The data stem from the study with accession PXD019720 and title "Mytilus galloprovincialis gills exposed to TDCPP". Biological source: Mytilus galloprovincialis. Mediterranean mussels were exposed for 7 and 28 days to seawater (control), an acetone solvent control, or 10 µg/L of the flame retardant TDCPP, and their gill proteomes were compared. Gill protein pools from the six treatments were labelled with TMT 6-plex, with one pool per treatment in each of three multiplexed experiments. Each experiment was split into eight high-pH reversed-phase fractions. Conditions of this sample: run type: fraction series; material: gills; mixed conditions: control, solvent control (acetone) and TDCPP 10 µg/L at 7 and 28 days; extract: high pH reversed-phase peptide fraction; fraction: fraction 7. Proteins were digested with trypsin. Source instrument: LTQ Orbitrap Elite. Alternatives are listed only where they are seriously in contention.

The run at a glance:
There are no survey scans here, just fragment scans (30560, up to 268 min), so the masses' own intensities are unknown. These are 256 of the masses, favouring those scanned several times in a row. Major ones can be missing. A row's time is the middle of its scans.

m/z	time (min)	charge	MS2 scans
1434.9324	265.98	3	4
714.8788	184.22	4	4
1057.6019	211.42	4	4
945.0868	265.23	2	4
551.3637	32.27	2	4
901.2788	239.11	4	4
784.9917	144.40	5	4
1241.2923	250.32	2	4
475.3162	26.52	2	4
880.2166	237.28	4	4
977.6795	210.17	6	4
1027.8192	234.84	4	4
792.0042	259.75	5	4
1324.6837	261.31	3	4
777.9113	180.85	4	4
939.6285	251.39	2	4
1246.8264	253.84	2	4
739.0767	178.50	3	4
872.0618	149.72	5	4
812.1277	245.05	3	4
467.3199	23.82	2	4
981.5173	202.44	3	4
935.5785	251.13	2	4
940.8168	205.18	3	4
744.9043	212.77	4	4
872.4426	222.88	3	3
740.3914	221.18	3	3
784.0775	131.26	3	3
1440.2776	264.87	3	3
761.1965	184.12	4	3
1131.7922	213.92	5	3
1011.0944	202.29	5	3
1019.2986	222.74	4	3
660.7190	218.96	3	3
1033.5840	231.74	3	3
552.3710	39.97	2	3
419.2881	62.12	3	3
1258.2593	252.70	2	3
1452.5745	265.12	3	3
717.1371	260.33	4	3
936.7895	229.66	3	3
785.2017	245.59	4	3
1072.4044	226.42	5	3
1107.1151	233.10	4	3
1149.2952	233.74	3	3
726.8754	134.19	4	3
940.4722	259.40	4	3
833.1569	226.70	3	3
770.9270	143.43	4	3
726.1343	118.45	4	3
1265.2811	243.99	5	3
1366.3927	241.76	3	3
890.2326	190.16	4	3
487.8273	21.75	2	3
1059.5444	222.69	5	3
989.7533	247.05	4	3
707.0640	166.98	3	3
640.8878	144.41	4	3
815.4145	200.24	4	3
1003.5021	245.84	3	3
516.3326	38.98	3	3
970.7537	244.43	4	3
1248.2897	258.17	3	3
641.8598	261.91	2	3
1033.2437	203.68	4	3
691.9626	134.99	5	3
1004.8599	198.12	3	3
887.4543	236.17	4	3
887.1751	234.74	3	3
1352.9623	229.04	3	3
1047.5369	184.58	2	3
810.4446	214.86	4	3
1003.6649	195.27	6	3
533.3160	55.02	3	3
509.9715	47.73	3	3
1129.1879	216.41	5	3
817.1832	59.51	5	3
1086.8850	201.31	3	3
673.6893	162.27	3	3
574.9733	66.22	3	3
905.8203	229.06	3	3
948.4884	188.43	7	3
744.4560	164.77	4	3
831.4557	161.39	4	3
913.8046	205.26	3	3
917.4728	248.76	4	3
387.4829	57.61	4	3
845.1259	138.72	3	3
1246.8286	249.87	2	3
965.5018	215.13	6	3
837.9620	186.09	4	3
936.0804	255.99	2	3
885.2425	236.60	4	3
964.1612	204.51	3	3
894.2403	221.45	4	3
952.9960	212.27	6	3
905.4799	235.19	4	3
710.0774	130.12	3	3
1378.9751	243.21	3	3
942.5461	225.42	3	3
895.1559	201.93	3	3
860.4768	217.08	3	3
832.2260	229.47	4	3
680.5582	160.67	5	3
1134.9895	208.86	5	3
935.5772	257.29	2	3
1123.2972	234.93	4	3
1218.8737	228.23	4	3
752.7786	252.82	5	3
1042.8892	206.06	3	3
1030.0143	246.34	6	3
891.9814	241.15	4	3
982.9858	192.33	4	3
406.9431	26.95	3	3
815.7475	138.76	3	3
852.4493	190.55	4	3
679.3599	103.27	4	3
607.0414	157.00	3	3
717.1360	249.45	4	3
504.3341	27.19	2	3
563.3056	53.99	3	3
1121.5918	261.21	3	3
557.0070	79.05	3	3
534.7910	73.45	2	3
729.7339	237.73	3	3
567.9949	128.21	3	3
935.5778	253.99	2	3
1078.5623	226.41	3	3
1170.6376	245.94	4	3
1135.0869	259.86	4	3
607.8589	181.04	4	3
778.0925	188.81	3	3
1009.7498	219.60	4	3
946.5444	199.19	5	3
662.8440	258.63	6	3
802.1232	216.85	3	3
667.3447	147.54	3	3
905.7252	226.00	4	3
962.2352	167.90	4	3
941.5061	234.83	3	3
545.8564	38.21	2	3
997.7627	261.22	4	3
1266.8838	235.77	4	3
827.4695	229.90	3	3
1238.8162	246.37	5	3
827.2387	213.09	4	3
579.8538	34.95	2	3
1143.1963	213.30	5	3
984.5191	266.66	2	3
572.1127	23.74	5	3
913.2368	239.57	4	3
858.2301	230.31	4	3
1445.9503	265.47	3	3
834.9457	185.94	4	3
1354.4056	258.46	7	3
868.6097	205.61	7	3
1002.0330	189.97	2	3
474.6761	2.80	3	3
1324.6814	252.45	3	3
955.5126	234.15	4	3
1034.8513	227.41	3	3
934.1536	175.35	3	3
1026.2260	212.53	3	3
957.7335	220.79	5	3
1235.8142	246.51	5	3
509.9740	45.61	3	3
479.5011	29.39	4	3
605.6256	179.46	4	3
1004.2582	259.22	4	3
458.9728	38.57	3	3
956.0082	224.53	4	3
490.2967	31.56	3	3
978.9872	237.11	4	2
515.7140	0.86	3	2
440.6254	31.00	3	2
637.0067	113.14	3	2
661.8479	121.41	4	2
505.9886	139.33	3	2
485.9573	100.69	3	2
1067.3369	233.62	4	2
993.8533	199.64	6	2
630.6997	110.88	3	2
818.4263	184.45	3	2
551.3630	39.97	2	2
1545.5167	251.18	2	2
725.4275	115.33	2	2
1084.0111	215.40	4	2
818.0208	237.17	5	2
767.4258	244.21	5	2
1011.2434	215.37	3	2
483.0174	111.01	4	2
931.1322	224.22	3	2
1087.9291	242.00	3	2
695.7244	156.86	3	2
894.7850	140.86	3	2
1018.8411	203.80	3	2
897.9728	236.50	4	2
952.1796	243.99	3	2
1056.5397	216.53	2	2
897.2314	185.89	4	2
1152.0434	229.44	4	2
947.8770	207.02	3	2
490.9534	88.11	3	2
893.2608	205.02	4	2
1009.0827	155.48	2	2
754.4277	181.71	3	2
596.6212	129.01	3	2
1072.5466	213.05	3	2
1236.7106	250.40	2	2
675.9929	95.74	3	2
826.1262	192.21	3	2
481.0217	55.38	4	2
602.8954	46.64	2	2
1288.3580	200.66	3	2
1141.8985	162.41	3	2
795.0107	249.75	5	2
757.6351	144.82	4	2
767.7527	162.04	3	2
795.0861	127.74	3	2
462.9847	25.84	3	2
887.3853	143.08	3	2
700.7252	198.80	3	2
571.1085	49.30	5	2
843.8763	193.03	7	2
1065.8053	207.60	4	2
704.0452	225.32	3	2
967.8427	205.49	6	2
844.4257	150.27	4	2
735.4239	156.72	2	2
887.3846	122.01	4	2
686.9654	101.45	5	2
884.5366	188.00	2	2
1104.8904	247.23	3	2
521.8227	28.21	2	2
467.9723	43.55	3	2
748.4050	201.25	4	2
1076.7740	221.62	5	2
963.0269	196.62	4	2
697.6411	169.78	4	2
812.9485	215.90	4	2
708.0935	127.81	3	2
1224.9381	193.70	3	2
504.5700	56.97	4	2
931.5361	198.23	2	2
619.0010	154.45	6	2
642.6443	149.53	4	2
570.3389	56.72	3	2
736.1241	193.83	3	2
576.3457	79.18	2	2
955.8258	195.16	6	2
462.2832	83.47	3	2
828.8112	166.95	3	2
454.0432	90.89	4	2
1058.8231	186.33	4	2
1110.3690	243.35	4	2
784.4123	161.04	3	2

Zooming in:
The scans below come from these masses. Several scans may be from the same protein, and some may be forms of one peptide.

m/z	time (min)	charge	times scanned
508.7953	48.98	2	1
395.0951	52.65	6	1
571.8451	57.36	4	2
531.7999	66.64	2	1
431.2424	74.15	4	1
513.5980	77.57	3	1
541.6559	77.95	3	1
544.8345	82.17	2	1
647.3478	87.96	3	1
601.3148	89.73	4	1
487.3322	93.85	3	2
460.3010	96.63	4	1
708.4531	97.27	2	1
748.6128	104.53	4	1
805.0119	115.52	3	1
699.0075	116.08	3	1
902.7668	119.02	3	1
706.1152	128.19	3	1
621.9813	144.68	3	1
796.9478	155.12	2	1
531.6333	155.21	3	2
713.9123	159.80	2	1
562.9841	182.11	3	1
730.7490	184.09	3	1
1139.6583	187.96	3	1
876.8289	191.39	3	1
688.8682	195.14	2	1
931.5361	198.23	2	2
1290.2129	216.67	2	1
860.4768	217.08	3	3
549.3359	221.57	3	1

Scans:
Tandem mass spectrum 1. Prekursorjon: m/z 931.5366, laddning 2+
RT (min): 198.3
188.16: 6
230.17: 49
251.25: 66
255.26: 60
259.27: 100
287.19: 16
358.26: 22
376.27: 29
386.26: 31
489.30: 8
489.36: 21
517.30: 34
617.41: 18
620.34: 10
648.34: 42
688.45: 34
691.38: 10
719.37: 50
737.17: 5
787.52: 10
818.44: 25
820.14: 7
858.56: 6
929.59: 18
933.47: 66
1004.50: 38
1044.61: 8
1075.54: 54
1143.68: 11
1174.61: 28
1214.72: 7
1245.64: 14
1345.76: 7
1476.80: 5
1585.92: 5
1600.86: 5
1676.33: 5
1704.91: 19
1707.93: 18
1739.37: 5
Peptide: [TMT6plex]-GVMMAVDAAVAQLK[TMT6plex] (fair, 75%)
Annotated peaks:
* 230.17 = tag ion
* 287.19 = b1
* 358.26 = a2
* 376.27 = y1
* 386.26 = b2
* 489.30 = a3
* 489.36 = y2
* 517.30 = b3
* 617.41 = y3
* 620.34 = a4
* 648.34 = b4
* 688.45 = y4
* 691.38 = a5
* 719.37 = b5
* 787.52 = y5
* 818.44 = b6
* 858.56 = y6
* 929.59 = y7
* 933.47 = b7
* 1004.50 = b8
* 1044.61 = y8
* 1075.54 = b9
* 1143.68 = y9
* 1174.61 = b10
* 1214.72 = y10
* 1245.64 = b11
* 1345.76 = y11
* 1476.80 = y12

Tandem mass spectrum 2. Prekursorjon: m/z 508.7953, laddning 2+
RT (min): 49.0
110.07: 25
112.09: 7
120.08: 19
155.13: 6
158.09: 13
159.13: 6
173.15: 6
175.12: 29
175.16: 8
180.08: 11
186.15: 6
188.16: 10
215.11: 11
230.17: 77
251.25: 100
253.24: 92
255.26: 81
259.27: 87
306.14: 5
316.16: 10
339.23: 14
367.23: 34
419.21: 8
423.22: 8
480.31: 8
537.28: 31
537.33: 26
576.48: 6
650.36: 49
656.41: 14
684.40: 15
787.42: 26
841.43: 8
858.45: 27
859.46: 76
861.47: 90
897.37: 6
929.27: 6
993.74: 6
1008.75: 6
Peptide: [TMT6plex]-HLGFTGR (firm, 99%)
Source protein: Tektin (MGAL_10B037938, A0A8B6HQ37)
Annotated peaks:
* 110.07 = immonium H
* 112.09 = immonium R-NH3
* 120.08 = immonium F
* 158.09 = y1-NH3
* 175.12 = y1
* 215.11 = y2-NH3
* 230.17 = tag ion
* 306.14 = int GFT
* 316.16 = y3-NH3
* 339.23 = a1
* 367.23 = b1
* 480.31 = b2
* 537.28 = y5
* 537.33 = b3
* 650.36 = y6
* 656.41 = a4
* 684.40 = b4

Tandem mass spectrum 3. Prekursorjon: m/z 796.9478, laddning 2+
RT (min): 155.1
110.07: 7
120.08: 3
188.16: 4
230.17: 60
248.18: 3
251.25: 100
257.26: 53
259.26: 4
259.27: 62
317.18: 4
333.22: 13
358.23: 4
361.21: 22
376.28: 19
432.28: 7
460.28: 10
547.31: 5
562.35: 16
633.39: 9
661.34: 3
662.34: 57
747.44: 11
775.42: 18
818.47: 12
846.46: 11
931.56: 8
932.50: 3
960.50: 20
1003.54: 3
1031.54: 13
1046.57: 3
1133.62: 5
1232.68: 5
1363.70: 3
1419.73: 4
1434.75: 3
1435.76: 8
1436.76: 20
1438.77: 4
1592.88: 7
Peptide: [TMT6plex]-MVSDIANAWK[TMT6plex] (firm, 99%)
Source protein: Actinin alpha (MGAL_10B074205, A0A8B6H3U1)
Annotated peaks:
* 230.17 = tag ion
* 333.22 = a1
* 361.21 = b1
* 376.28 = y1
* 432.28 = a2
* 460.28 = b2
* 547.31 = b3
* 562.35 = y2
* 633.39 = y3
* 662.34 = b4
* 747.44 = y4
* 775.42 = b5
* 818.47 = y5
* 846.46 = b6
* 931.56 = y6
* 960.50 = b7
* 1003.54 = a8
* 1031.54 = b8
* 1133.62 = y8
* 1232.68 = y9

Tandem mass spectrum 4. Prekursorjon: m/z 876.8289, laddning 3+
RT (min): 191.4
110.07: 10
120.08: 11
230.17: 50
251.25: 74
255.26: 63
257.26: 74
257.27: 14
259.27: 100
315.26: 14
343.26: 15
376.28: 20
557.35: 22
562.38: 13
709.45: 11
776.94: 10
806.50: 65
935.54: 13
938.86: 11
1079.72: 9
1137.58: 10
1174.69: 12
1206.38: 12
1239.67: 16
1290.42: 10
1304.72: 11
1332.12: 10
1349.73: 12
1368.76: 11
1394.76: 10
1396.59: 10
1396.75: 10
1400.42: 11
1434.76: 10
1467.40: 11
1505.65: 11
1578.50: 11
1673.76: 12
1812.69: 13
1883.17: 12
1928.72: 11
Peptide: [TMT6plex]-IVDMK[TMT6plex]EYGIWEPFSVK[TMT6plex] (firm, 99%)
Source protein: T-complex protein 1 subunit gamma (MGAL_10B045518, A0A8B6E7D7)
Annotated peaks:
* 120.08 = immonium F
* 230.17 = tag ion
* 315.26 = a1
* 343.26 = b1
* 376.28 = y1
* 557.35 = b3
* 562.38 = y3
* 709.45 = y4
* 806.50 = y5
* 935.54 = y6
* 1174.69 = b6

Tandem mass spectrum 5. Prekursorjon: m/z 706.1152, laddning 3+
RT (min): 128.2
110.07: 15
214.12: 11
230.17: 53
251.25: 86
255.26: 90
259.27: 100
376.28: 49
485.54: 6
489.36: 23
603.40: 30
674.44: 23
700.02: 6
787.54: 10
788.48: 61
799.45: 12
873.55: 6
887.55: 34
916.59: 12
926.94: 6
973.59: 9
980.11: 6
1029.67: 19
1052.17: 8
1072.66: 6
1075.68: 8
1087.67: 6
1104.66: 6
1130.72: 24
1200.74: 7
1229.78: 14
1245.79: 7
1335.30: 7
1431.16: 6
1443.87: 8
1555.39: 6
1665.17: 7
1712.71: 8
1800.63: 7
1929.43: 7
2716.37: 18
Peptide: [TMT6plex]-LK[TMT6plex]SELTVVNANIK[TMT6plex] (firm, 99%)
Source protein: TOM1-like protein 2 (MGAL_10B092367A, A0A8B6GRI0)
Annotated peaks:
* 230.17 = tag ion
* 376.28 = y1
* 489.36 = y2
* 603.40 = y3
* 674.44 = y4
* 787.54 = b3
* 788.48 = y5
* 887.55 = y6
* 916.59 = b4
* 1029.67 = b5
* 1087.67 = y8
* 1130.72 = b6
* 1229.78 = b7

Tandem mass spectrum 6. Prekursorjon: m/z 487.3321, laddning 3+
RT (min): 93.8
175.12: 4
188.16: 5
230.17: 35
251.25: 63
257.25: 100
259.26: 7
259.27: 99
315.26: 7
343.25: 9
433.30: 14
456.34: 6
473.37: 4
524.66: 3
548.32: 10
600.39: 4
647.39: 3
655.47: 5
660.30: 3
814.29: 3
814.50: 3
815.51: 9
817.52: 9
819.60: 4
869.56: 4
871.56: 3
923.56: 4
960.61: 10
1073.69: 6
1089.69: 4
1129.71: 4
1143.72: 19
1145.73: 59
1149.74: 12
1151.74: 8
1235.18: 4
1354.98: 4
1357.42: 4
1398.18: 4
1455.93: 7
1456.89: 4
Peptide: [TMT6plex]-LIK[TMT6plex]VDGK[TMT6plex] (good, 85%)
Source protein: 40S ribosomal protein S4 (MGAL_10B081526, A0A8B6FLH7)
Annotated peaks:
* 230.17 = tag ion
* 315.26 = a1
* 343.25 = b1
* 433.30 = y2
* 456.34 = b2
* 548.32 = y3
* 647.39 = y4

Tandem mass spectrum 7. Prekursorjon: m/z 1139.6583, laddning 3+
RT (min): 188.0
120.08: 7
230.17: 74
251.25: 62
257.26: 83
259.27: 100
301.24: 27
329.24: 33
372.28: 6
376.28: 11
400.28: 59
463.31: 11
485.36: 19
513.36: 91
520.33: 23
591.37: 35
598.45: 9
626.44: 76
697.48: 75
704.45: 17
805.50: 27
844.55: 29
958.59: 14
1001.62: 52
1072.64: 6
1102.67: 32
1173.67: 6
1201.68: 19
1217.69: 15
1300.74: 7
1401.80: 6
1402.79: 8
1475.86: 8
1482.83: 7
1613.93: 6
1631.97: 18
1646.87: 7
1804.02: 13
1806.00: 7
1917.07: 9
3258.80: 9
Peptide: [TMT6plex]-VALIAFNNEVTVIGDGK[TMT6plex]DTPVTIAGSK[TMT6plex] (firm, 99%)
Source protein: VWFA domain-containing protein (MGAL_10B015620, A0A8B6D4Z7)
Annotated peaks:
* 120.08 = immonium F
* 230.17 = tag ion
* 301.24 = a1
* 329.24 = b1
* 372.28 = a2
* 376.28 = y1
* 400.28 = b2
* 463.31 = y2
* 485.36 = a3
* 513.36 = b3
* 520.33 = y3
* 591.37 = y4
* 598.45 = a4
* 626.44 = b4
* 697.48 = b5
* 704.45 = y5
* 805.50 = y6
* 844.55 = b6
* 958.59 = b7
* 1001.62 = y8
* 1072.64 = b8
* 1102.67 = y9
* 1201.68 = b9
* 1217.69 = y10
* 1300.74 = b10
* 1401.80 = b11
* 1631.97 = y12
* 1804.02 = y14

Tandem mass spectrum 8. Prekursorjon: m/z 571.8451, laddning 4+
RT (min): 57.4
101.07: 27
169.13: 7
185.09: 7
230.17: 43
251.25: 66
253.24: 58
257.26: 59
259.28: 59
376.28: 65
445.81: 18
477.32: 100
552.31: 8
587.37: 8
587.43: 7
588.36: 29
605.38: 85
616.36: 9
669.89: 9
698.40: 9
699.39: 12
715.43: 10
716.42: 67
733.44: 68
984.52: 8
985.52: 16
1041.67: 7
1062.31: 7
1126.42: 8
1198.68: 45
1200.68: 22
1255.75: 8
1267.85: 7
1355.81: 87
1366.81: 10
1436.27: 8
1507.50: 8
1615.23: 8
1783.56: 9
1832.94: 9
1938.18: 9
Peptide: [TMT6plex]-K[TMT6plex]PRPTTTDPVQQTK[TMT6plex] (good, 90%)
Source protein: Microtubule-associated protein (MGAL_10B025364, A0A8B6F2Y5)
Annotated peaks:
* 101.07 = immonium Q
* 230.17 = tag ion
* 376.28 = y1
* 477.32 = y2
* 587.37 = y3-H2O
* 587.43 = b1
* 588.36 = y3-NH3
* 605.38 = y3
* 669.89 = b8-NH3^2
* 715.43 = y4-H2O
* 716.42 = y4-NH3
* 733.44 = y4
* 1355.81 = b8

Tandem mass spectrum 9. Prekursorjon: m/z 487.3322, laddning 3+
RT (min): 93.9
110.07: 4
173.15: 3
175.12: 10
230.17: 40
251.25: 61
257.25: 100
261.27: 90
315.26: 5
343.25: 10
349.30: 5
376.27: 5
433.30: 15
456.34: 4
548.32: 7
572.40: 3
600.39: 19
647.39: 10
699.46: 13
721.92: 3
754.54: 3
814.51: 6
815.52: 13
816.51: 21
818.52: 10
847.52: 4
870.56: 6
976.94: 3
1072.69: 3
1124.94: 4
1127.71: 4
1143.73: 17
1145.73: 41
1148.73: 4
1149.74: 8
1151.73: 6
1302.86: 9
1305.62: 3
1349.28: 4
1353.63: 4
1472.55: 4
Same precursor as scan 6 and at about the same time. Shared peaks include scan 6's b1, b2, y2, y3 and y4.
Peptide: [TMT6plex]-LIK[TMT6plex]VDGK[TMT6plex] (good, 90%)
Source protein: 40S ribosomal protein S4 (MGAL_10B081526, A0A8B6FLH7)
Annotated peaks:
* 230.17 = tag ion
* 315.26 = a1
* 343.25 = b1
* 376.27 = y1
* 433.30 = y2
* 456.34 = b2
* 548.32 = y3
* 647.39 = y4

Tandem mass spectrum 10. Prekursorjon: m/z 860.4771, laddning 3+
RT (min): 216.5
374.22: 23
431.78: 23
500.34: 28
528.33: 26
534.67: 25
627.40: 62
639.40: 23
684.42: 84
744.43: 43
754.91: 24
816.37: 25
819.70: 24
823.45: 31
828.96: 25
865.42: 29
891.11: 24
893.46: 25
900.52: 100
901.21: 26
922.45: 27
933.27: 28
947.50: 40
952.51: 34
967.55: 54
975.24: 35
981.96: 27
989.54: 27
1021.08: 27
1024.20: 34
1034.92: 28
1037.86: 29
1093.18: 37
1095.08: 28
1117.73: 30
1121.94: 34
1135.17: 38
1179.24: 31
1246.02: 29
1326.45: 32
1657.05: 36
Peptide: [TMT6plex]-ANIVGPWIENQLDGVASIGVAAR (good, 90%)
Source protein: Actinin alpha (MGAL_10B074205, A0A8B6H3U1)
Annotated peaks:
* 500.34 = a3
* 528.33 = b3
* 627.40 = b4
* 684.42 = b5
* 744.43 = y8
* 900.52 = y10
* 967.55 = b7

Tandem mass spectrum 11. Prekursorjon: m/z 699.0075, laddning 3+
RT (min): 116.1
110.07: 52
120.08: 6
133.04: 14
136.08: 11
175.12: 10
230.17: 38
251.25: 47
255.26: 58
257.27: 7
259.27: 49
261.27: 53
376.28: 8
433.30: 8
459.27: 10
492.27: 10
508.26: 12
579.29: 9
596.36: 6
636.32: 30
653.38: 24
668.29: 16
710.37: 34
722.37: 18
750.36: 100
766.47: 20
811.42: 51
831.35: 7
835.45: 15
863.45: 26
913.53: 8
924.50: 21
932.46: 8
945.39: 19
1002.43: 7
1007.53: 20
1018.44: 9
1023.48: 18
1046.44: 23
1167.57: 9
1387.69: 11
Peptide: [TMT6plex]-FDSGNLC[Carbamidomethyl]M[Oxidation]ITGGHNLGR as its M+1 isotope (firm, 99%)
Source protein: 40S ribosomal protein S4 (MGAL_10B081526, A0A8B6FLH7)
Annotated peaks:
* 110.07 = immonium H
* 120.08 = immonium F
* 133.04 = immonium C(cam)
* 175.12 = y1
* 230.17 = tag ion
* 459.27 = y4
* 492.27 = b2
* 579.29 = b3
* 636.32 = b4
* 710.37 = y7
* 722.37 = a5
* 750.36 = b5
* 811.42 = y8
* 835.45 = a6
* 863.45 = b6
* 924.50 = y9
* 1007.53 = y10-CH4SO
* 1023.48 = b7
* 1167.57 = y11-CH4SO

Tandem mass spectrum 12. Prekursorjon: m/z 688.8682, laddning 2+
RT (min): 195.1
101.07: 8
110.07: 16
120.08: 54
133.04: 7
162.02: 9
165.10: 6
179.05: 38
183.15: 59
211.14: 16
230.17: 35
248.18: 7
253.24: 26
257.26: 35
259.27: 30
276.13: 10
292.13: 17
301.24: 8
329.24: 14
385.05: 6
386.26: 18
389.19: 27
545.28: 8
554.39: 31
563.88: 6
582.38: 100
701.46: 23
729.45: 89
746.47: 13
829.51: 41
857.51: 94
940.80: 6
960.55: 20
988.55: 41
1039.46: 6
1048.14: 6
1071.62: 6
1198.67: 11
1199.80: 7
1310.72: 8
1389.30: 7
Peptide: [TMT6plex]-VGPVFQMPIC[Carbamidomethyl] (firm, 99%)
Source protein: Tektin (MGAL_10B037938, A0A8B6HQ37)
Annotated peaks:
* 101.07 = immonium Q
* 120.08 = immonium F
* 133.04 = immonium C(cam)
* 179.05 = y1
* 183.15 = int PI-CO
* 211.14 = int PI
* 230.17 = tag ion
* 276.13 = int FQ
* 292.13 = y2
* 301.24 = a1
* 329.24 = b1
* 386.26 = b2
* 389.19 = y3
* 554.39 = a4
* 582.38 = b4
* 701.46 = a5
* 729.45 = b5
* 829.51 = a6
* 857.51 = b6
* 960.55 = a7
* 988.55 = b7
* 1198.67 = b9

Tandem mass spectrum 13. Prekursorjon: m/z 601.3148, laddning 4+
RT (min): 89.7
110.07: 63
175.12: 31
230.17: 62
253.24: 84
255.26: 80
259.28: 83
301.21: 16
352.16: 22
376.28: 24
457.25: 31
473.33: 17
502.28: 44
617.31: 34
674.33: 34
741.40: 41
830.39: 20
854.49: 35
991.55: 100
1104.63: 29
Peptide: [TMT6plex]-ASNDGSSVDVHIHLGQVGGPAR (good, 90%)
Source protein: BCL2-associated athanogene 6 (MGAL_10B069681, A0A8B6G586)
Annotated peaks:
* 110.07 = immonium H
* 175.12 = y1
* 230.17 = tag ion
* 301.21 = b1
* 352.16 = int DVH
* 457.25 = y5
* 502.28 = b3
* 617.31 = b4
* 674.33 = b5
* 741.40 = y8
* 830.39 = b7-H2O
* 854.49 = y9
* 991.55 = y10
* 1104.63 = y11

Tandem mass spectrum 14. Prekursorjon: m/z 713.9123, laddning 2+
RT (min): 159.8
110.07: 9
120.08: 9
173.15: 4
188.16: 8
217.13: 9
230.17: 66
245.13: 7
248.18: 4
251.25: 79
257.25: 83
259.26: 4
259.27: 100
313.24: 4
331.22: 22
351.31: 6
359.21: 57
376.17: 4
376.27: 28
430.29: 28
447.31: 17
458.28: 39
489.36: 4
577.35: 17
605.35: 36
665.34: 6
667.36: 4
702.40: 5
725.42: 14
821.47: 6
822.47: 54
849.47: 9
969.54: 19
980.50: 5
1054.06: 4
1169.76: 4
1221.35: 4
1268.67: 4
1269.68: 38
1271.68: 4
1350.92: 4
Peptide: [TMT6plex]-EVFPFMAK[TMT6plex] (firm, 99%)
Source protein: mannose-1-phosphate guanylyltransferase (MGAL_10B004499, A0A8B6H1F3)
Annotated peaks:
* 120.08 = immonium F
* 217.13 = int FP-CO
* 230.17 = tag ion
* 245.13 = int FP
* 331.22 = a1
* 359.21 = b1
* 376.17 = int PFM
* 376.27 = y1
* 430.29 = a2
* 447.31 = y2
* 458.28 = b2
* 577.35 = a3
* 605.35 = b3
* 702.40 = b4
* 725.42 = y4
* 821.47 = a5
* 822.47 = y5
* 849.47 = b5
* 969.54 = y6
* 980.50 = b6

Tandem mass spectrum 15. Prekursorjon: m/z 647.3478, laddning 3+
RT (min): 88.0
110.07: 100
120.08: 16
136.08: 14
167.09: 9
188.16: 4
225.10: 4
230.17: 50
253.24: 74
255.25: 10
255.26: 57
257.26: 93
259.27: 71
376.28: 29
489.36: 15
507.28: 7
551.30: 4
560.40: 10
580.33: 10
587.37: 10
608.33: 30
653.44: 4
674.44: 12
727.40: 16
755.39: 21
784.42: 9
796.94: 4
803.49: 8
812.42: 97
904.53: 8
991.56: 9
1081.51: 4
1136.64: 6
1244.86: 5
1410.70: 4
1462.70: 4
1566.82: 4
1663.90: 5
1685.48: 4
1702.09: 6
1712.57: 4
Peptide: [TMT6plex]-YGGTFGHSTENALK[TMT6plex] (firm, 99%)
Source protein: Ciliary microtubule inner protein 2A-C-like domain-containing protein (MGAL_10B004414, A0A8B6FRC6)
Annotated peaks:
* 110.07 = immonium H
* 120.08 = immonium F
* 136.08 = immonium Y
* 225.10 = int HS
* 230.17 = tag ion
* 376.28 = y1
* 489.36 = y2
* 507.28 = b3
* 560.40 = y3
* 580.33 = a4
* 608.33 = b4
* 674.44 = y4
* 727.40 = a5
* 755.39 = b5
* 784.42 = a6
* 803.49 = y5
* 812.42 = b6
* 904.53 = y6
* 991.56 = y7

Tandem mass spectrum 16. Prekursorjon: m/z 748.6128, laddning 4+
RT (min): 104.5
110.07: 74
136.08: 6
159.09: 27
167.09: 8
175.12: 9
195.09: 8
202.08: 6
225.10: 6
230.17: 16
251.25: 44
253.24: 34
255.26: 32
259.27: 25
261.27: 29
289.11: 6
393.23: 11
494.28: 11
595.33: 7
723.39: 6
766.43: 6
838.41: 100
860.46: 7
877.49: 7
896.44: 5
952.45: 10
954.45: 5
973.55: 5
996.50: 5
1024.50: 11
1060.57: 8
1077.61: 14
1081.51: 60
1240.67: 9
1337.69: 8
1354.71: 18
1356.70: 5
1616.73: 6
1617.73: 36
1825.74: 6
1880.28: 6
Peptide: [TMT6plex]-YTTQDWGHSNSMNYSLSEK[TMT6plex]ER (firm, 99%)
Source protein: Tektin (MGAL_10B037938, A0A8B6HQ37)
Annotated peaks:
* 110.07 = immonium H
* 136.08 = immonium Y
* 159.09 = immonium W
* 167.09 = int GH-CO
* 175.12 = y1
* 195.09 = int GH
* 202.08 = int SN
* 225.10 = int HS
* 230.17 = tag ion
* 289.11 = int SNS
* 393.23 = b1
* 494.28 = b2
* 595.33 = b3
* 723.39 = b4
* 838.41 = b5
* 860.46 = y5-NH3
* 877.49 = y5
* 973.55 = y6-NH3
* 996.50 = a6
* 1024.50 = b6
* 1060.57 = y7-NH3
* 1077.61 = y7
* 1081.51 = b7
* 1240.67 = y8
* 1337.69 = y9-NH3
* 1354.71 = y9

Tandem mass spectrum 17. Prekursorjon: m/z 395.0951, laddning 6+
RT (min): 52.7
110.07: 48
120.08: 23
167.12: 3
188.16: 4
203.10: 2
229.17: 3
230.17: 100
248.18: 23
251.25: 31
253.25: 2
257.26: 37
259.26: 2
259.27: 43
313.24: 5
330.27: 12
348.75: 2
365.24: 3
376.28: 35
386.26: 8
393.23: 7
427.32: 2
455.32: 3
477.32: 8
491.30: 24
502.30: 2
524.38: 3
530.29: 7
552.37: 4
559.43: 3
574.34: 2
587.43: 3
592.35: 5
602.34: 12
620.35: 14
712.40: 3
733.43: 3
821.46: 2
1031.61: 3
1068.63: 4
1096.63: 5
Peptide: [TMT6plex]-K[TMT6plex]HK[TMT6plex]PPK[TMT6plex]LEDK[TMT6plex] (firm, 99%)
Source protein: Actinin alpha (MGAL_10B074205, A0A8B6H3U1)
Annotated peaks:
* 110.07 = immonium H
* 230.17 = tag ion
* 376.28 = y1
* 491.30 = y2
* 552.37 = int K[TMT6plex]PP
* 559.43 = a1
* 587.43 = b1
* 602.34 = y3-H2O
* 620.35 = y3
* 733.43 = y4

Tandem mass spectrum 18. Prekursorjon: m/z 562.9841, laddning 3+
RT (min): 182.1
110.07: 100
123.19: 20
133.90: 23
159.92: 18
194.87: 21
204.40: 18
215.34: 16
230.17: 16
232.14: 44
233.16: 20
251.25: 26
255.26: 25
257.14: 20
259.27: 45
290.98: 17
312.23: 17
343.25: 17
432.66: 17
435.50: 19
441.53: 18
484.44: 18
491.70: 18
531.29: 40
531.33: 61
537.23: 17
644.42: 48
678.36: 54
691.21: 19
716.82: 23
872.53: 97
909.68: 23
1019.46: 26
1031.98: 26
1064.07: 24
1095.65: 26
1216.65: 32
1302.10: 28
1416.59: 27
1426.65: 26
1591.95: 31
Peptide: [TMT6plex]-LTSILDHFIADGR (firm, 99%)
Source protein: alkaline phosphatase (MGAL_10B047509, A0A8B6DXD6)
Annotated peaks:
* 110.07 = immonium H
* 230.17 = tag ion
* 232.14 = y2
* 257.14 = y5-H2O^2
* 343.25 = b1
* 531.29 = y5
* 531.33 = b3
* 644.42 = b4
* 678.36 = y6
* 872.53 = b6

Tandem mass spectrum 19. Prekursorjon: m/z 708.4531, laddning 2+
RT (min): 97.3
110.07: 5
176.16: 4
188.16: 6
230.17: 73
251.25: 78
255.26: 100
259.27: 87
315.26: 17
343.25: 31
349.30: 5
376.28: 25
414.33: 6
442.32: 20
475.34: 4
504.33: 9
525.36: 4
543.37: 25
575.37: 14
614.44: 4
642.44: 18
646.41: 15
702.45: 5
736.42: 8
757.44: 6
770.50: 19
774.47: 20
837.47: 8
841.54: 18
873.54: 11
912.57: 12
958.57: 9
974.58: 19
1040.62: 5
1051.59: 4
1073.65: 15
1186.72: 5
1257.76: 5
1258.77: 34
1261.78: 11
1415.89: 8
Peptide: [TMT6plex]-LVTVQAAQK[TMT6plex] (firm, 99%)
Source protein: Uncharacterized protein (AM593_08724, A0A3L5TUR2)
Annotated peaks:
* 230.17 = tag ion
* 315.26 = a1
* 343.25 = b1
* 376.28 = y1
* 414.33 = a2
* 442.32 = b2
* 504.33 = y2
* 525.36 = b3-H2O
* 543.37 = b3
* 575.37 = y3
* 614.44 = a4
* 642.44 = b4
* 646.41 = y4
* 757.44 = y5-NH3
* 770.50 = b5
* 774.47 = y5
* 841.54 = b6
* 873.54 = y6
* 912.57 = b7
* 974.58 = y7
* 1040.62 = b8
* 1073.65 = y8
* 1415.89 = precursor

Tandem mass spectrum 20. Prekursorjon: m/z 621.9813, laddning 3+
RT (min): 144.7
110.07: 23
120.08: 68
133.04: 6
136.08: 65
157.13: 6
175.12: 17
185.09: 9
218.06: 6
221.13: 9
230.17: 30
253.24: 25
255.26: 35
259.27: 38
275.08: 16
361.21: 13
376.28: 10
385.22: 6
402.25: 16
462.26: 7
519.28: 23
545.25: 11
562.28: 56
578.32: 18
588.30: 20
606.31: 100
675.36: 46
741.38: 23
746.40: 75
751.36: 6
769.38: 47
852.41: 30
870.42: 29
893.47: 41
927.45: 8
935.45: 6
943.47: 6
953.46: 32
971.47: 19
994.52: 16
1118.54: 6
Peptide: [TMT6plex]-MTGSYTTFAIC[Carbamidomethyl]GGIR (firm, 99%)
Source protein: 40S ribosomal protein S21 (MGAL_10B049522, A0A8B6CK63)
Annotated peaks:
* 120.08 = immonium F
* 133.04 = immonium C(cam)
* 136.08 = immonium Y
* 175.12 = y1
* 218.06 = int C[Carbamidomethyl]G
* 230.17 = tag ion
* 275.08 = int C[Carbamidomethyl]GG
* 361.21 = b1
* 385.22 = y4-NH3
* 402.25 = y4
* 462.26 = b2
* 519.28 = b3
* 545.25 = y5-NH3
* 562.28 = y5
* 578.32 = a4
* 588.30 = b4-H2O
* 606.31 = b4
* 675.36 = y6
* 741.38 = a5
* 746.40 = y7
* 751.36 = b5-H2O
* 769.38 = b5
* 852.41 = b6-H2O
* 870.42 = b6
* 893.47 = y8
* 943.47 = a7
* 953.46 = b7-H2O
* 971.47 = b7
* 994.52 = y9
* 1118.54 = b8

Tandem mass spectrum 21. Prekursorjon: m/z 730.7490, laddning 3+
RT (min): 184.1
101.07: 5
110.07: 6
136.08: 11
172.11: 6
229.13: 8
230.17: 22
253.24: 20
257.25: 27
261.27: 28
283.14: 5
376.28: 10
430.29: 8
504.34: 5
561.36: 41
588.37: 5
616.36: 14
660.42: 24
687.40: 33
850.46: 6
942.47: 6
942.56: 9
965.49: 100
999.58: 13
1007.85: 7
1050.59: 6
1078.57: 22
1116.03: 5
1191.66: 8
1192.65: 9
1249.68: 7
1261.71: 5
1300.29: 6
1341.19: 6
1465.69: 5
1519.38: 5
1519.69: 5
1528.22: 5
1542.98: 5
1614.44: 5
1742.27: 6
Peptide: [TMT6plex]-SLWAYDILGPGQVGQK[TMT6plex] (firm, 99%)
Source protein: SMP-30/Gluconolactonase/LRE-like region domain-containing protein (MGAL_10B031024, A0A8B6E582)
Annotated peaks:
* 101.07 = immonium Q
* 136.08 = immonium Y
* 230.17 = tag ion
* 283.14 = int PGQ
* 376.28 = y1
* 430.29 = b2
* 504.34 = y2
* 561.36 = y3
* 588.37 = a3
* 616.36 = b3
* 660.42 = y4
* 687.40 = b4
* 850.46 = b5
* 942.56 = y7
* 965.49 = b6
* 999.58 = y8
* 1050.59 = a7
* 1078.57 = b7
* 1191.66 = b8

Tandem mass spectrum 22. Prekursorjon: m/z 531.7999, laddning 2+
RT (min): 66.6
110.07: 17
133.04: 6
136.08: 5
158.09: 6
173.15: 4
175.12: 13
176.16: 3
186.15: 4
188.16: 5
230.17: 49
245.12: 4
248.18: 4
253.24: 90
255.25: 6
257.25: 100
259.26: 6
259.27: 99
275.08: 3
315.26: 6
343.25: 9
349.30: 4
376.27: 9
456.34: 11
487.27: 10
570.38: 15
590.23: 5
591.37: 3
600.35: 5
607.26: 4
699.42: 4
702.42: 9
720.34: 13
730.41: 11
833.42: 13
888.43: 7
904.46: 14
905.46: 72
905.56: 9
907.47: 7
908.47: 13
Peptide: [TMT6plex]-LLNC[Carbamidomethyl]ASR (good, 90%)
Source protein: Glutaminase (MGAL_10B036470, A0A8B6E6Y5)
Annotated peaks:
* 133.04 = immonium C(cam)
* 158.09 = y1-NH3
* 175.12 = y1
* 230.17 = tag ion
* 245.12 = y2-NH3
* 315.26 = a1
* 343.25 = b1
* 456.34 = b2
* 570.38 = b3
* 590.23 = y5-NH3
* 607.26 = y5
* 702.42 = a4
* 720.34 = y6
* 730.41 = b4

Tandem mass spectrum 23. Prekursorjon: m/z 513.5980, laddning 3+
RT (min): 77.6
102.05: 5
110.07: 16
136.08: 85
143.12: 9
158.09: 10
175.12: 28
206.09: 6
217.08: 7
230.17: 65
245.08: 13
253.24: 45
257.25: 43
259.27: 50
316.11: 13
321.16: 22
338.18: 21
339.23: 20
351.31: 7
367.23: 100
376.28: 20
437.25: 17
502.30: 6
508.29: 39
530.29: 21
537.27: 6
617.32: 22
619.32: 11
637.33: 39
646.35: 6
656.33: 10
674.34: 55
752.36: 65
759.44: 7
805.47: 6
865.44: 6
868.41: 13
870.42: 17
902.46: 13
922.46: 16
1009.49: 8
Peptide: [TMT6plex]-HYSGLDEAVYR (firm, 99%)
Source protein: T-complex protein 1 subunit theta (MGAL_10B079740, A0A8B6CDY5)
Annotated peaks:
* 102.05 = immonium E
* 110.07 = immonium H
* 136.08 = immonium Y
* 158.09 = y1-NH3
* 175.12 = y1
* 217.08 = int DE-CO
* 230.17 = tag ion
* 245.08 = int DE
* 316.11 = int DEA
* 321.16 = y2-NH3
* 338.18 = y2
* 339.23 = a1
* 367.23 = b1
* 437.25 = y3
* 502.30 = a2
* 508.29 = y4
* 530.29 = b2
* 617.32 = b3
* 619.32 = y5-H2O
* 637.33 = y5
* 646.35 = a4
* 656.33 = b4-H2O
* 674.34 = b4
* 752.36 = y6
* 865.44 = y7
* 902.46 = b6
* 922.46 = y8
* 1009.49 = y9

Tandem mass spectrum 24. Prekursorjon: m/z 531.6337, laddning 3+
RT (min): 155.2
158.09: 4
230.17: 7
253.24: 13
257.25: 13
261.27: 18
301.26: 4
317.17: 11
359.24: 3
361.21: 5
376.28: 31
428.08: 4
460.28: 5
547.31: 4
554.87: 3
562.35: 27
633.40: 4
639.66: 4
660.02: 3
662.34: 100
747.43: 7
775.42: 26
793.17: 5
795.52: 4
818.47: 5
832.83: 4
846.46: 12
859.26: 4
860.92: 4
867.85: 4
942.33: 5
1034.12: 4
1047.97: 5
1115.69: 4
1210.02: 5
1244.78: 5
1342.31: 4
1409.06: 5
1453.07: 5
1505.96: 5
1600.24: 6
The same neutral mass as scan 3, in a different charge state and at about the same time. Shared peaks include scan 3's b4, b5, b6, y1, y2, y3, y4 and y5.
Peptide: [TMT6plex]-MVSDIANAWK[TMT6plex] (firm, 99%)
Source protein: Actinin alpha (MGAL_10B074205, A0A8B6H3U1)
Annotated peaks:
* 230.17 = tag ion
* 359.24 = y1-NH3
* 361.21 = b1
* 376.28 = y1
* 460.28 = b2
* 547.31 = b3
* 562.35 = y2
* 633.40 = y3
* 662.34 = b4
* 747.43 = y4
* 775.42 = b5
* 818.47 = y5
* 846.46 = b6

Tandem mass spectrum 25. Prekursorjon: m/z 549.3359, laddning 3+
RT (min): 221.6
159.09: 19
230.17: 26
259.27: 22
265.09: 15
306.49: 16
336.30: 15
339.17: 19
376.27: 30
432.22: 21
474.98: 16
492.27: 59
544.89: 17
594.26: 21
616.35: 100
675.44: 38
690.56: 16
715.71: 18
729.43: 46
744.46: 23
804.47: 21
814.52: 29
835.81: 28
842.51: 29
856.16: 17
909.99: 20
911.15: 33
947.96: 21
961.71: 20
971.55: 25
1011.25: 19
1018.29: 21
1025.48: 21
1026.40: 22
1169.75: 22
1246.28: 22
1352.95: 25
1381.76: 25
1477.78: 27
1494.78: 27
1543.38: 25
Peptide: [TMT6plex]-LASDLLEWIK[TMT6plex] (firm, 99%)
Source protein: Actinin alpha (MGAL_10B074205, A0A8B6H3U1)
Annotated peaks:
* 159.09 = immonium W
* 230.17 = tag ion
* 376.27 = y1
* 616.35 = b4
* 675.44 = y3
* 729.43 = b5
* 804.47 = y4
* 814.52 = a6
* 842.51 = b6
* 971.55 = b7

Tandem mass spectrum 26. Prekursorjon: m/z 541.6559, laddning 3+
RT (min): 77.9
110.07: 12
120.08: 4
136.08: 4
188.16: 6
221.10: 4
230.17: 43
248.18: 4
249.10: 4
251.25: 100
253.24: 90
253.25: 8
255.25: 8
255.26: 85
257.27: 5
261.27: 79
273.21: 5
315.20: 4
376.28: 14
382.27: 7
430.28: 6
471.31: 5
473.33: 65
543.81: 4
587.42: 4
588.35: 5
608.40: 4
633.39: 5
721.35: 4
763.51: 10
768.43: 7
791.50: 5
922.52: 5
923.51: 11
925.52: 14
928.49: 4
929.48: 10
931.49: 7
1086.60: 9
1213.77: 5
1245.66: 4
Peptide: [TMT6plex]-K[TMT6plex]GFPM[Oxidation]DPK[TMT6plex] (firm, 98%)
Source protein: Tektin (MGAL_10B037938, A0A8B6HQ37)
Annotated peaks:
* 120.08 = immonium F
* 230.17 = tag ion
* 376.28 = y1
* 473.33 = y2
* 587.42 = b1
* 588.35 = y3
* 763.51 = a3

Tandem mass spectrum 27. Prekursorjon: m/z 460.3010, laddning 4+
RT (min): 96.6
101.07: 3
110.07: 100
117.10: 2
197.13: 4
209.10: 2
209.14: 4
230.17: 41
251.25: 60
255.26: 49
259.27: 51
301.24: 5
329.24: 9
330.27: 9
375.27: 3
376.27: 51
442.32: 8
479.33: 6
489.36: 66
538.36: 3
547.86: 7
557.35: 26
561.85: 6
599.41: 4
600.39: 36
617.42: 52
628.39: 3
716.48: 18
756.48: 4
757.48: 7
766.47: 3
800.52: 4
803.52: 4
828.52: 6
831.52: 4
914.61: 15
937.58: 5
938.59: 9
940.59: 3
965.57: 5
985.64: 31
Peptide: [TMT6plex]-VLDK[TMT6plex]AHVQLK[TMT6plex] (firm, 99%)
Source protein: Tektin (MGAL_10B037938, A0A8B6HQ37)
Annotated peaks:
* 101.07 = immonium Q
* 110.07 = immonium H
* 209.10 = int AH
* 230.17 = tag ion
* 301.24 = a1
* 329.24 = b1
* 376.27 = y1
* 442.32 = b2
* 489.36 = y2
* 557.35 = b3
* 561.85 = b6^2
* 599.41 = y3-H2O
* 600.39 = y3-NH3
* 617.42 = y3
* 716.48 = y4
* 914.61 = b4
* 985.64 = b5

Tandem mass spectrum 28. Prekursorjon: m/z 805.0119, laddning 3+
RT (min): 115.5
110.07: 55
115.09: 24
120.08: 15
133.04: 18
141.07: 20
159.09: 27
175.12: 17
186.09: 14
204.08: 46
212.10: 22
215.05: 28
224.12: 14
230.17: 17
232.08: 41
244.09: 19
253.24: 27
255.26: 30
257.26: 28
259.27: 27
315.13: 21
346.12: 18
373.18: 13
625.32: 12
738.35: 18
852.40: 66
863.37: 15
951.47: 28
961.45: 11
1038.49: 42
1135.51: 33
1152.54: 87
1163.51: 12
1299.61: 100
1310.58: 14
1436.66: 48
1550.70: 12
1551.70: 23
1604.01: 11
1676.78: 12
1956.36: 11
Peptide: AC[Carbamidomethyl]ANEMWNHFNSVNNSFNTR (firm, 99%)
Source protein: Tektin (MGAL_10B037938, A0A8B6HQ37)
Annotated peaks:
* 110.07 = immonium H
* 120.08 = immonium F
* 133.04 = immonium C(cam)
* 159.09 = immonium W
* 175.12 = y1
* 186.09 = int AN
* 204.08 = a2
* 232.08 = b2
* 244.09 = int NE
* 315.13 = int ANE
* 346.12 = int C[Carbamidomethyl]AN
* 373.18 = y3-NH3
* 738.35 = y6
* 852.40 = y7
* 951.47 = y8
* 1038.49 = y9
* 1135.51 = y10-NH3
* 1152.54 = y10
* 1299.61 = y11
* 1436.66 = y12
* 1550.70 = y13
* 1551.70 = y13+i

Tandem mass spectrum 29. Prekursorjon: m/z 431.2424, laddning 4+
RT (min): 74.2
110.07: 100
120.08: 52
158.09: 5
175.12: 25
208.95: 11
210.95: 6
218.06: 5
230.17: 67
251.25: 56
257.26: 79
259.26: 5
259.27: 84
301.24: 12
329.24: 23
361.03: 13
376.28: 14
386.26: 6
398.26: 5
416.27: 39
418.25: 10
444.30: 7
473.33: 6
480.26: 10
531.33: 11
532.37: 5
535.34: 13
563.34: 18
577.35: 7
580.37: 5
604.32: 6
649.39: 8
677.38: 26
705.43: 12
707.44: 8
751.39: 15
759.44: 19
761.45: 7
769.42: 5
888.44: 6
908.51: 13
Peptide: [TMT6plex]-VSFNHFDK[TMT6plex]NR (firm, 99%)
Source protein: Actinin alpha (MGAL_10B074205, A0A8B6H3U1)
Annotated peaks:
* 110.07 = immonium H
* 120.08 = immonium F
* 158.09 = y1-NH3
* 175.12 = y1
* 230.17 = tag ion
* 301.24 = a1
* 329.24 = b1
* 398.26 = b2-H2O
* 416.27 = b2
* 535.34 = a3
* 563.34 = b3
* 649.39 = a4
* 677.38 = b4
* 761.45 = y4
* 908.51 = y5

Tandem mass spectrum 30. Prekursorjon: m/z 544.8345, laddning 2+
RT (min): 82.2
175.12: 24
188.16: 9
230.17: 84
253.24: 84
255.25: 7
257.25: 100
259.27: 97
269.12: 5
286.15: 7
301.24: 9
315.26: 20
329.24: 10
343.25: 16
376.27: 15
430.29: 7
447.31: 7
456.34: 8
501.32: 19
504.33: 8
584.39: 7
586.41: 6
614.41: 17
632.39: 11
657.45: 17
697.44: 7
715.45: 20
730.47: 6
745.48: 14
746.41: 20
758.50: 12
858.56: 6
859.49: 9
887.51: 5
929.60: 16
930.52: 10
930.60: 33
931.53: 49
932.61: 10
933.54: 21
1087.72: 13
Peptide: [TMT6plex]-LGTLTAQR (firm, 99%)
Source protein: Actinin alpha (MGAL_10B074205, A0A8B6H3U1)
Annotated peaks:
* 175.12 = y1
* 230.17 = tag ion
* 286.15 = y2-NH3
* 315.26 = a1
* 343.25 = b1
* 501.32 = b3
* 586.41 = a4
* 614.41 = b4
* 697.44 = b5-H2O
* 715.45 = b5
* 746.41 = y7

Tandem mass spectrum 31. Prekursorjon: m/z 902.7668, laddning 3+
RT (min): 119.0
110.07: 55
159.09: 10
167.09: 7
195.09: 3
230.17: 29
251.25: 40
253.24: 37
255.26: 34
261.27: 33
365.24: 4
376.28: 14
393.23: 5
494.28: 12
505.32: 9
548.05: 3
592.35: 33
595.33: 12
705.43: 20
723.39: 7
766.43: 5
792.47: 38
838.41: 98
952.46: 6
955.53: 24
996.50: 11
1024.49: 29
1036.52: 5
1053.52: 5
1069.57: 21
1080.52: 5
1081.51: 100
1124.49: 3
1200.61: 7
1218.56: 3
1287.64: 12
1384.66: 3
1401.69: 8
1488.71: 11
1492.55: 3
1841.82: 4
Against scan 16, this peptide measures about 285.14 Da lighter. Shared peaks include scan 16's b1, b2, b3, b4, b5, b6 and b7. Shifted by that mass: scan 16's y5 to 592.35 (y3 here), y7 to 792.47 (y5 here), y8 to 955.53 (y6 here), y9 to 1069.57 (y7 here).
Peptide: [TMT6plex]-YTTQDWGHSNSMNYSLSEK[TMT6plex] (firm, 99%)
Source protein: Tektin (MGAL_10B037938, A0A8B6HQ37)
Annotated peaks:
* 110.07 = immonium H
* 159.09 = immonium W
* 167.09 = int GH-CO
* 195.09 = int GH
* 230.17 = tag ion
* 365.24 = a1
* 376.28 = y1
* 393.23 = b1
* 494.28 = b2
* 505.32 = y2
* 592.35 = y3
* 595.33 = b3
* 705.43 = y4
* 723.39 = b4
* 792.47 = y5
* 838.41 = b5
* 955.53 = y6
* 996.50 = a6
* 1024.49 = b6
* 1053.52 = a7
* 1069.57 = y7
* 1081.51 = b7
* 1200.61 = y8
* 1218.56 = b8
* 1287.64 = y9
* 1384.66 = y10-NH3
* 1401.69 = y10
* 1488.71 = y11

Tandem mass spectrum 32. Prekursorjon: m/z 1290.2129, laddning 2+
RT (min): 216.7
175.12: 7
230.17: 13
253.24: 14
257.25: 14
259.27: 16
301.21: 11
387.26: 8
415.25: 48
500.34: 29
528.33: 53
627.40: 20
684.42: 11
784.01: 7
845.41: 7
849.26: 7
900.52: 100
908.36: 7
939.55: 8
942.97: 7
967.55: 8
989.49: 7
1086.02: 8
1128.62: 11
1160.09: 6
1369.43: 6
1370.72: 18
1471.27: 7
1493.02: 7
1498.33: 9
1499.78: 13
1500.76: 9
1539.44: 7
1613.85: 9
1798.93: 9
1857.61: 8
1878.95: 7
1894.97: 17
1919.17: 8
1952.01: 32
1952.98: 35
The same neutral mass as scan 10, in a different charge state and at about the same time. Shared peaks include that scan's b3, b4, b5, b7 and y10.
Peptide: [TMT6plex]-ANIVGPWIENQLDGVASIGVAAR (firm, 99%)
Source protein: Actinin alpha (MGAL_10B074205, A0A8B6H3U1)
Annotated peaks:
* 175.12 = y1
* 230.17 = tag ion
* 301.21 = b1
* 387.26 = a2
* 415.25 = b2
* 500.34 = a3
* 528.33 = b3
* 627.40 = b4
* 684.42 = b5
* 900.52 = y10
* 939.55 = a7
* 967.55 = b7
* 1128.62 = y12
* 1370.72 = y14
* 1499.78 = y15
* 1798.93 = y17
* 1878.95 = y18-NH3

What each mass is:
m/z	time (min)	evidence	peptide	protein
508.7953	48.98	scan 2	[TMT6plex]-HLGFTGR	Tektin (A0A8B6HQ37)
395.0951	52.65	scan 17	[TMT6plex]-K[TMT6plex]HK[TMT6plex]PPK[TMT6plex]LEDK[TMT6plex]	Actinin alpha (A0A8B6H3U1)
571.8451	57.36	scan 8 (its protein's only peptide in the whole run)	[TMT6plex]-K[TMT6plex]PRPTTTDPVQQTK[TMT6plex]	Microtubule-associated protein (A0A8B6F2Y5) (rests on one peptide)
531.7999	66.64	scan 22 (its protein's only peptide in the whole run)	[TMT6plex]-LLNC[Carbamidomethyl]ASR	Glutaminase (A0A8B6E6Y5) (rests on one peptide)
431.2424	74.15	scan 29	[TMT6plex]-VSFNHFDK[TMT6plex]NR	Actinin alpha (A0A8B6H3U1)
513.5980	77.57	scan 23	[TMT6plex]-HYSGLDEAVYR	T-complex protein 1 subunit theta (A0A8B6CDY5)
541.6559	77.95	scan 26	[TMT6plex]-K[TMT6plex]GFPM[Oxidation]DPK[TMT6plex]	Tektin (A0A8B6HQ37)
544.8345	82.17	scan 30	[TMT6plex]-LGTLTAQR	Actinin alpha (A0A8B6H3U1)
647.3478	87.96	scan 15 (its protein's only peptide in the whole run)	[TMT6plex]-YGGTFGHSTENALK[TMT6plex]	Ciliary microtubule inner protein 2A-C-like domain-containing protein (A0A8B6FRC6) (rests on one peptide)
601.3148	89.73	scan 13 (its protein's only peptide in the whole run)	[TMT6plex]-ASNDGSSVDVHIHLGQVGGPAR	BCL2-associated athanogene 6 (A0A8B6G586) (rests on one peptide)
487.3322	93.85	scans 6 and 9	[TMT6plex]-LIK[TMT6plex]VDGK[TMT6plex]	40S ribosomal protein S4 (A0A8B6FLH7)
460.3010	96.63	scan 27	[TMT6plex]-VLDK[TMT6plex]AHVQLK[TMT6plex]	Tektin (A0A8B6HQ37)
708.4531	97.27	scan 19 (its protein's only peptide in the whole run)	[TMT6plex]-LVTVQAAQK[TMT6plex]	Uncharacterized protein (A0A3L5TUR2) (rests on one peptide)
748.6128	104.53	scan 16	[TMT6plex]-YTTQDWGHSNSMNYSLSEK[TMT6plex]ER	Tektin (A0A8B6HQ37)
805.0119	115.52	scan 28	AC[Carbamidomethyl]ANEMWNHFNSVNNSFNTR	Tektin (A0A8B6HQ37)
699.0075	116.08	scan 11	[TMT6plex]-FDSGNLC[Carbamidomethyl]M[Oxidation]ITGGHNLGR as its M+1 isotope	40S ribosomal protein S4 (A0A8B6FLH7)
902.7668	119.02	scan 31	[TMT6plex]-YTTQDWGHSNSMNYSLSEK[TMT6plex]	Tektin (A0A8B6HQ37)
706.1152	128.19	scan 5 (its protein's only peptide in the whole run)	[TMT6plex]-LK[TMT6plex]SELTVVNANIK[TMT6plex]	TOM1-like protein 2 (A0A8B6GRI0) (rests on one peptide)
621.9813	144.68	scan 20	[TMT6plex]-MTGSYTTFAIC[Carbamidomethyl]GGIR	40S ribosomal protein S21 (A0A8B6CK63)
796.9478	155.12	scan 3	[TMT6plex]-MVSDIANAWK[TMT6plex]	Actinin alpha (A0A8B6H3U1)
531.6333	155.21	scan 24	[TMT6plex]-MVSDIANAWK[TMT6plex]	Actinin alpha (A0A8B6H3U1)
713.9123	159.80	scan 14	[TMT6plex]-EVFPFMAK[TMT6plex]	mannose-1-phosphate guanylyltransferase (A0A8B6H1F3)
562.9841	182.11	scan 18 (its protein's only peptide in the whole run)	[TMT6plex]-LTSILDHFIADGR	alkaline phosphatase (A0A8B6DXD6) (rests on one peptide)
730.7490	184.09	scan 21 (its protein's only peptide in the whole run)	[TMT6plex]-SLWAYDILGPGQVGQK[TMT6plex]	SMP-30/Gluconolactonase/LRE-like region domain-containing protein (A0A8B6E582) (rests on one peptide)
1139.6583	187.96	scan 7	[TMT6plex]-VALIAFNNEVTVIGDGK[TMT6plex]DTPVTIAGSK[TMT6plex]	VWFA domain-containing protein (A0A8B6D4Z7)
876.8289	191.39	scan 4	[TMT6plex]-IVDMK[TMT6plex]EYGIWEPFSVK[TMT6plex]	T-complex protein 1 subunit gamma (A0A8B6E7D7)
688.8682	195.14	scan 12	[TMT6plex]-VGPVFQMPIC[Carbamidomethyl]	Tektin (A0A8B6HQ37)
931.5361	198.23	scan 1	[TMT6plex]-GVMMAVDAAVAQLK[TMT6plex] (uncertain)	-
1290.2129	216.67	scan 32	[TMT6plex]-ANIVGPWIENQLDGVASIGVAAR	Actinin alpha (A0A8B6H3U1)
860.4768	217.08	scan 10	[TMT6plex]-ANIVGPWIENQLDGVASIGVAAR	Actinin alpha (A0A8B6H3U1)
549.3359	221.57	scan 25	[TMT6plex]-LASDLLEWIK[TMT6plex]	Actinin alpha (A0A8B6H3U1)

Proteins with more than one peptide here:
- Scans 2, 12, 16, 26, 27, 28 and 31: 7 peptides of Tektin (MGAL_10B037938, A0A8B6HQ37). These scans cover residues 60-66, 88-108, 230-239, 325-344 and 472-489 of its 489 residues.
- Scans 3, 10, 17, 24, 25, 29, 30 and 32: 6 peptides of Actinin alpha (MGAL_10B074205, A0A8B6H3U1). These scans cover residues 92-101, 132-141, 170-179, 296-303, 448-470 and 562-571 of its 701 residues.
- Scans 6, 9 and 11: 2 peptides of 40S ribosomal protein S4 (MGAL_10B081526, A0A8B6FLH7). These scans cover residues 86-92 and 192-208 of its 276 residues.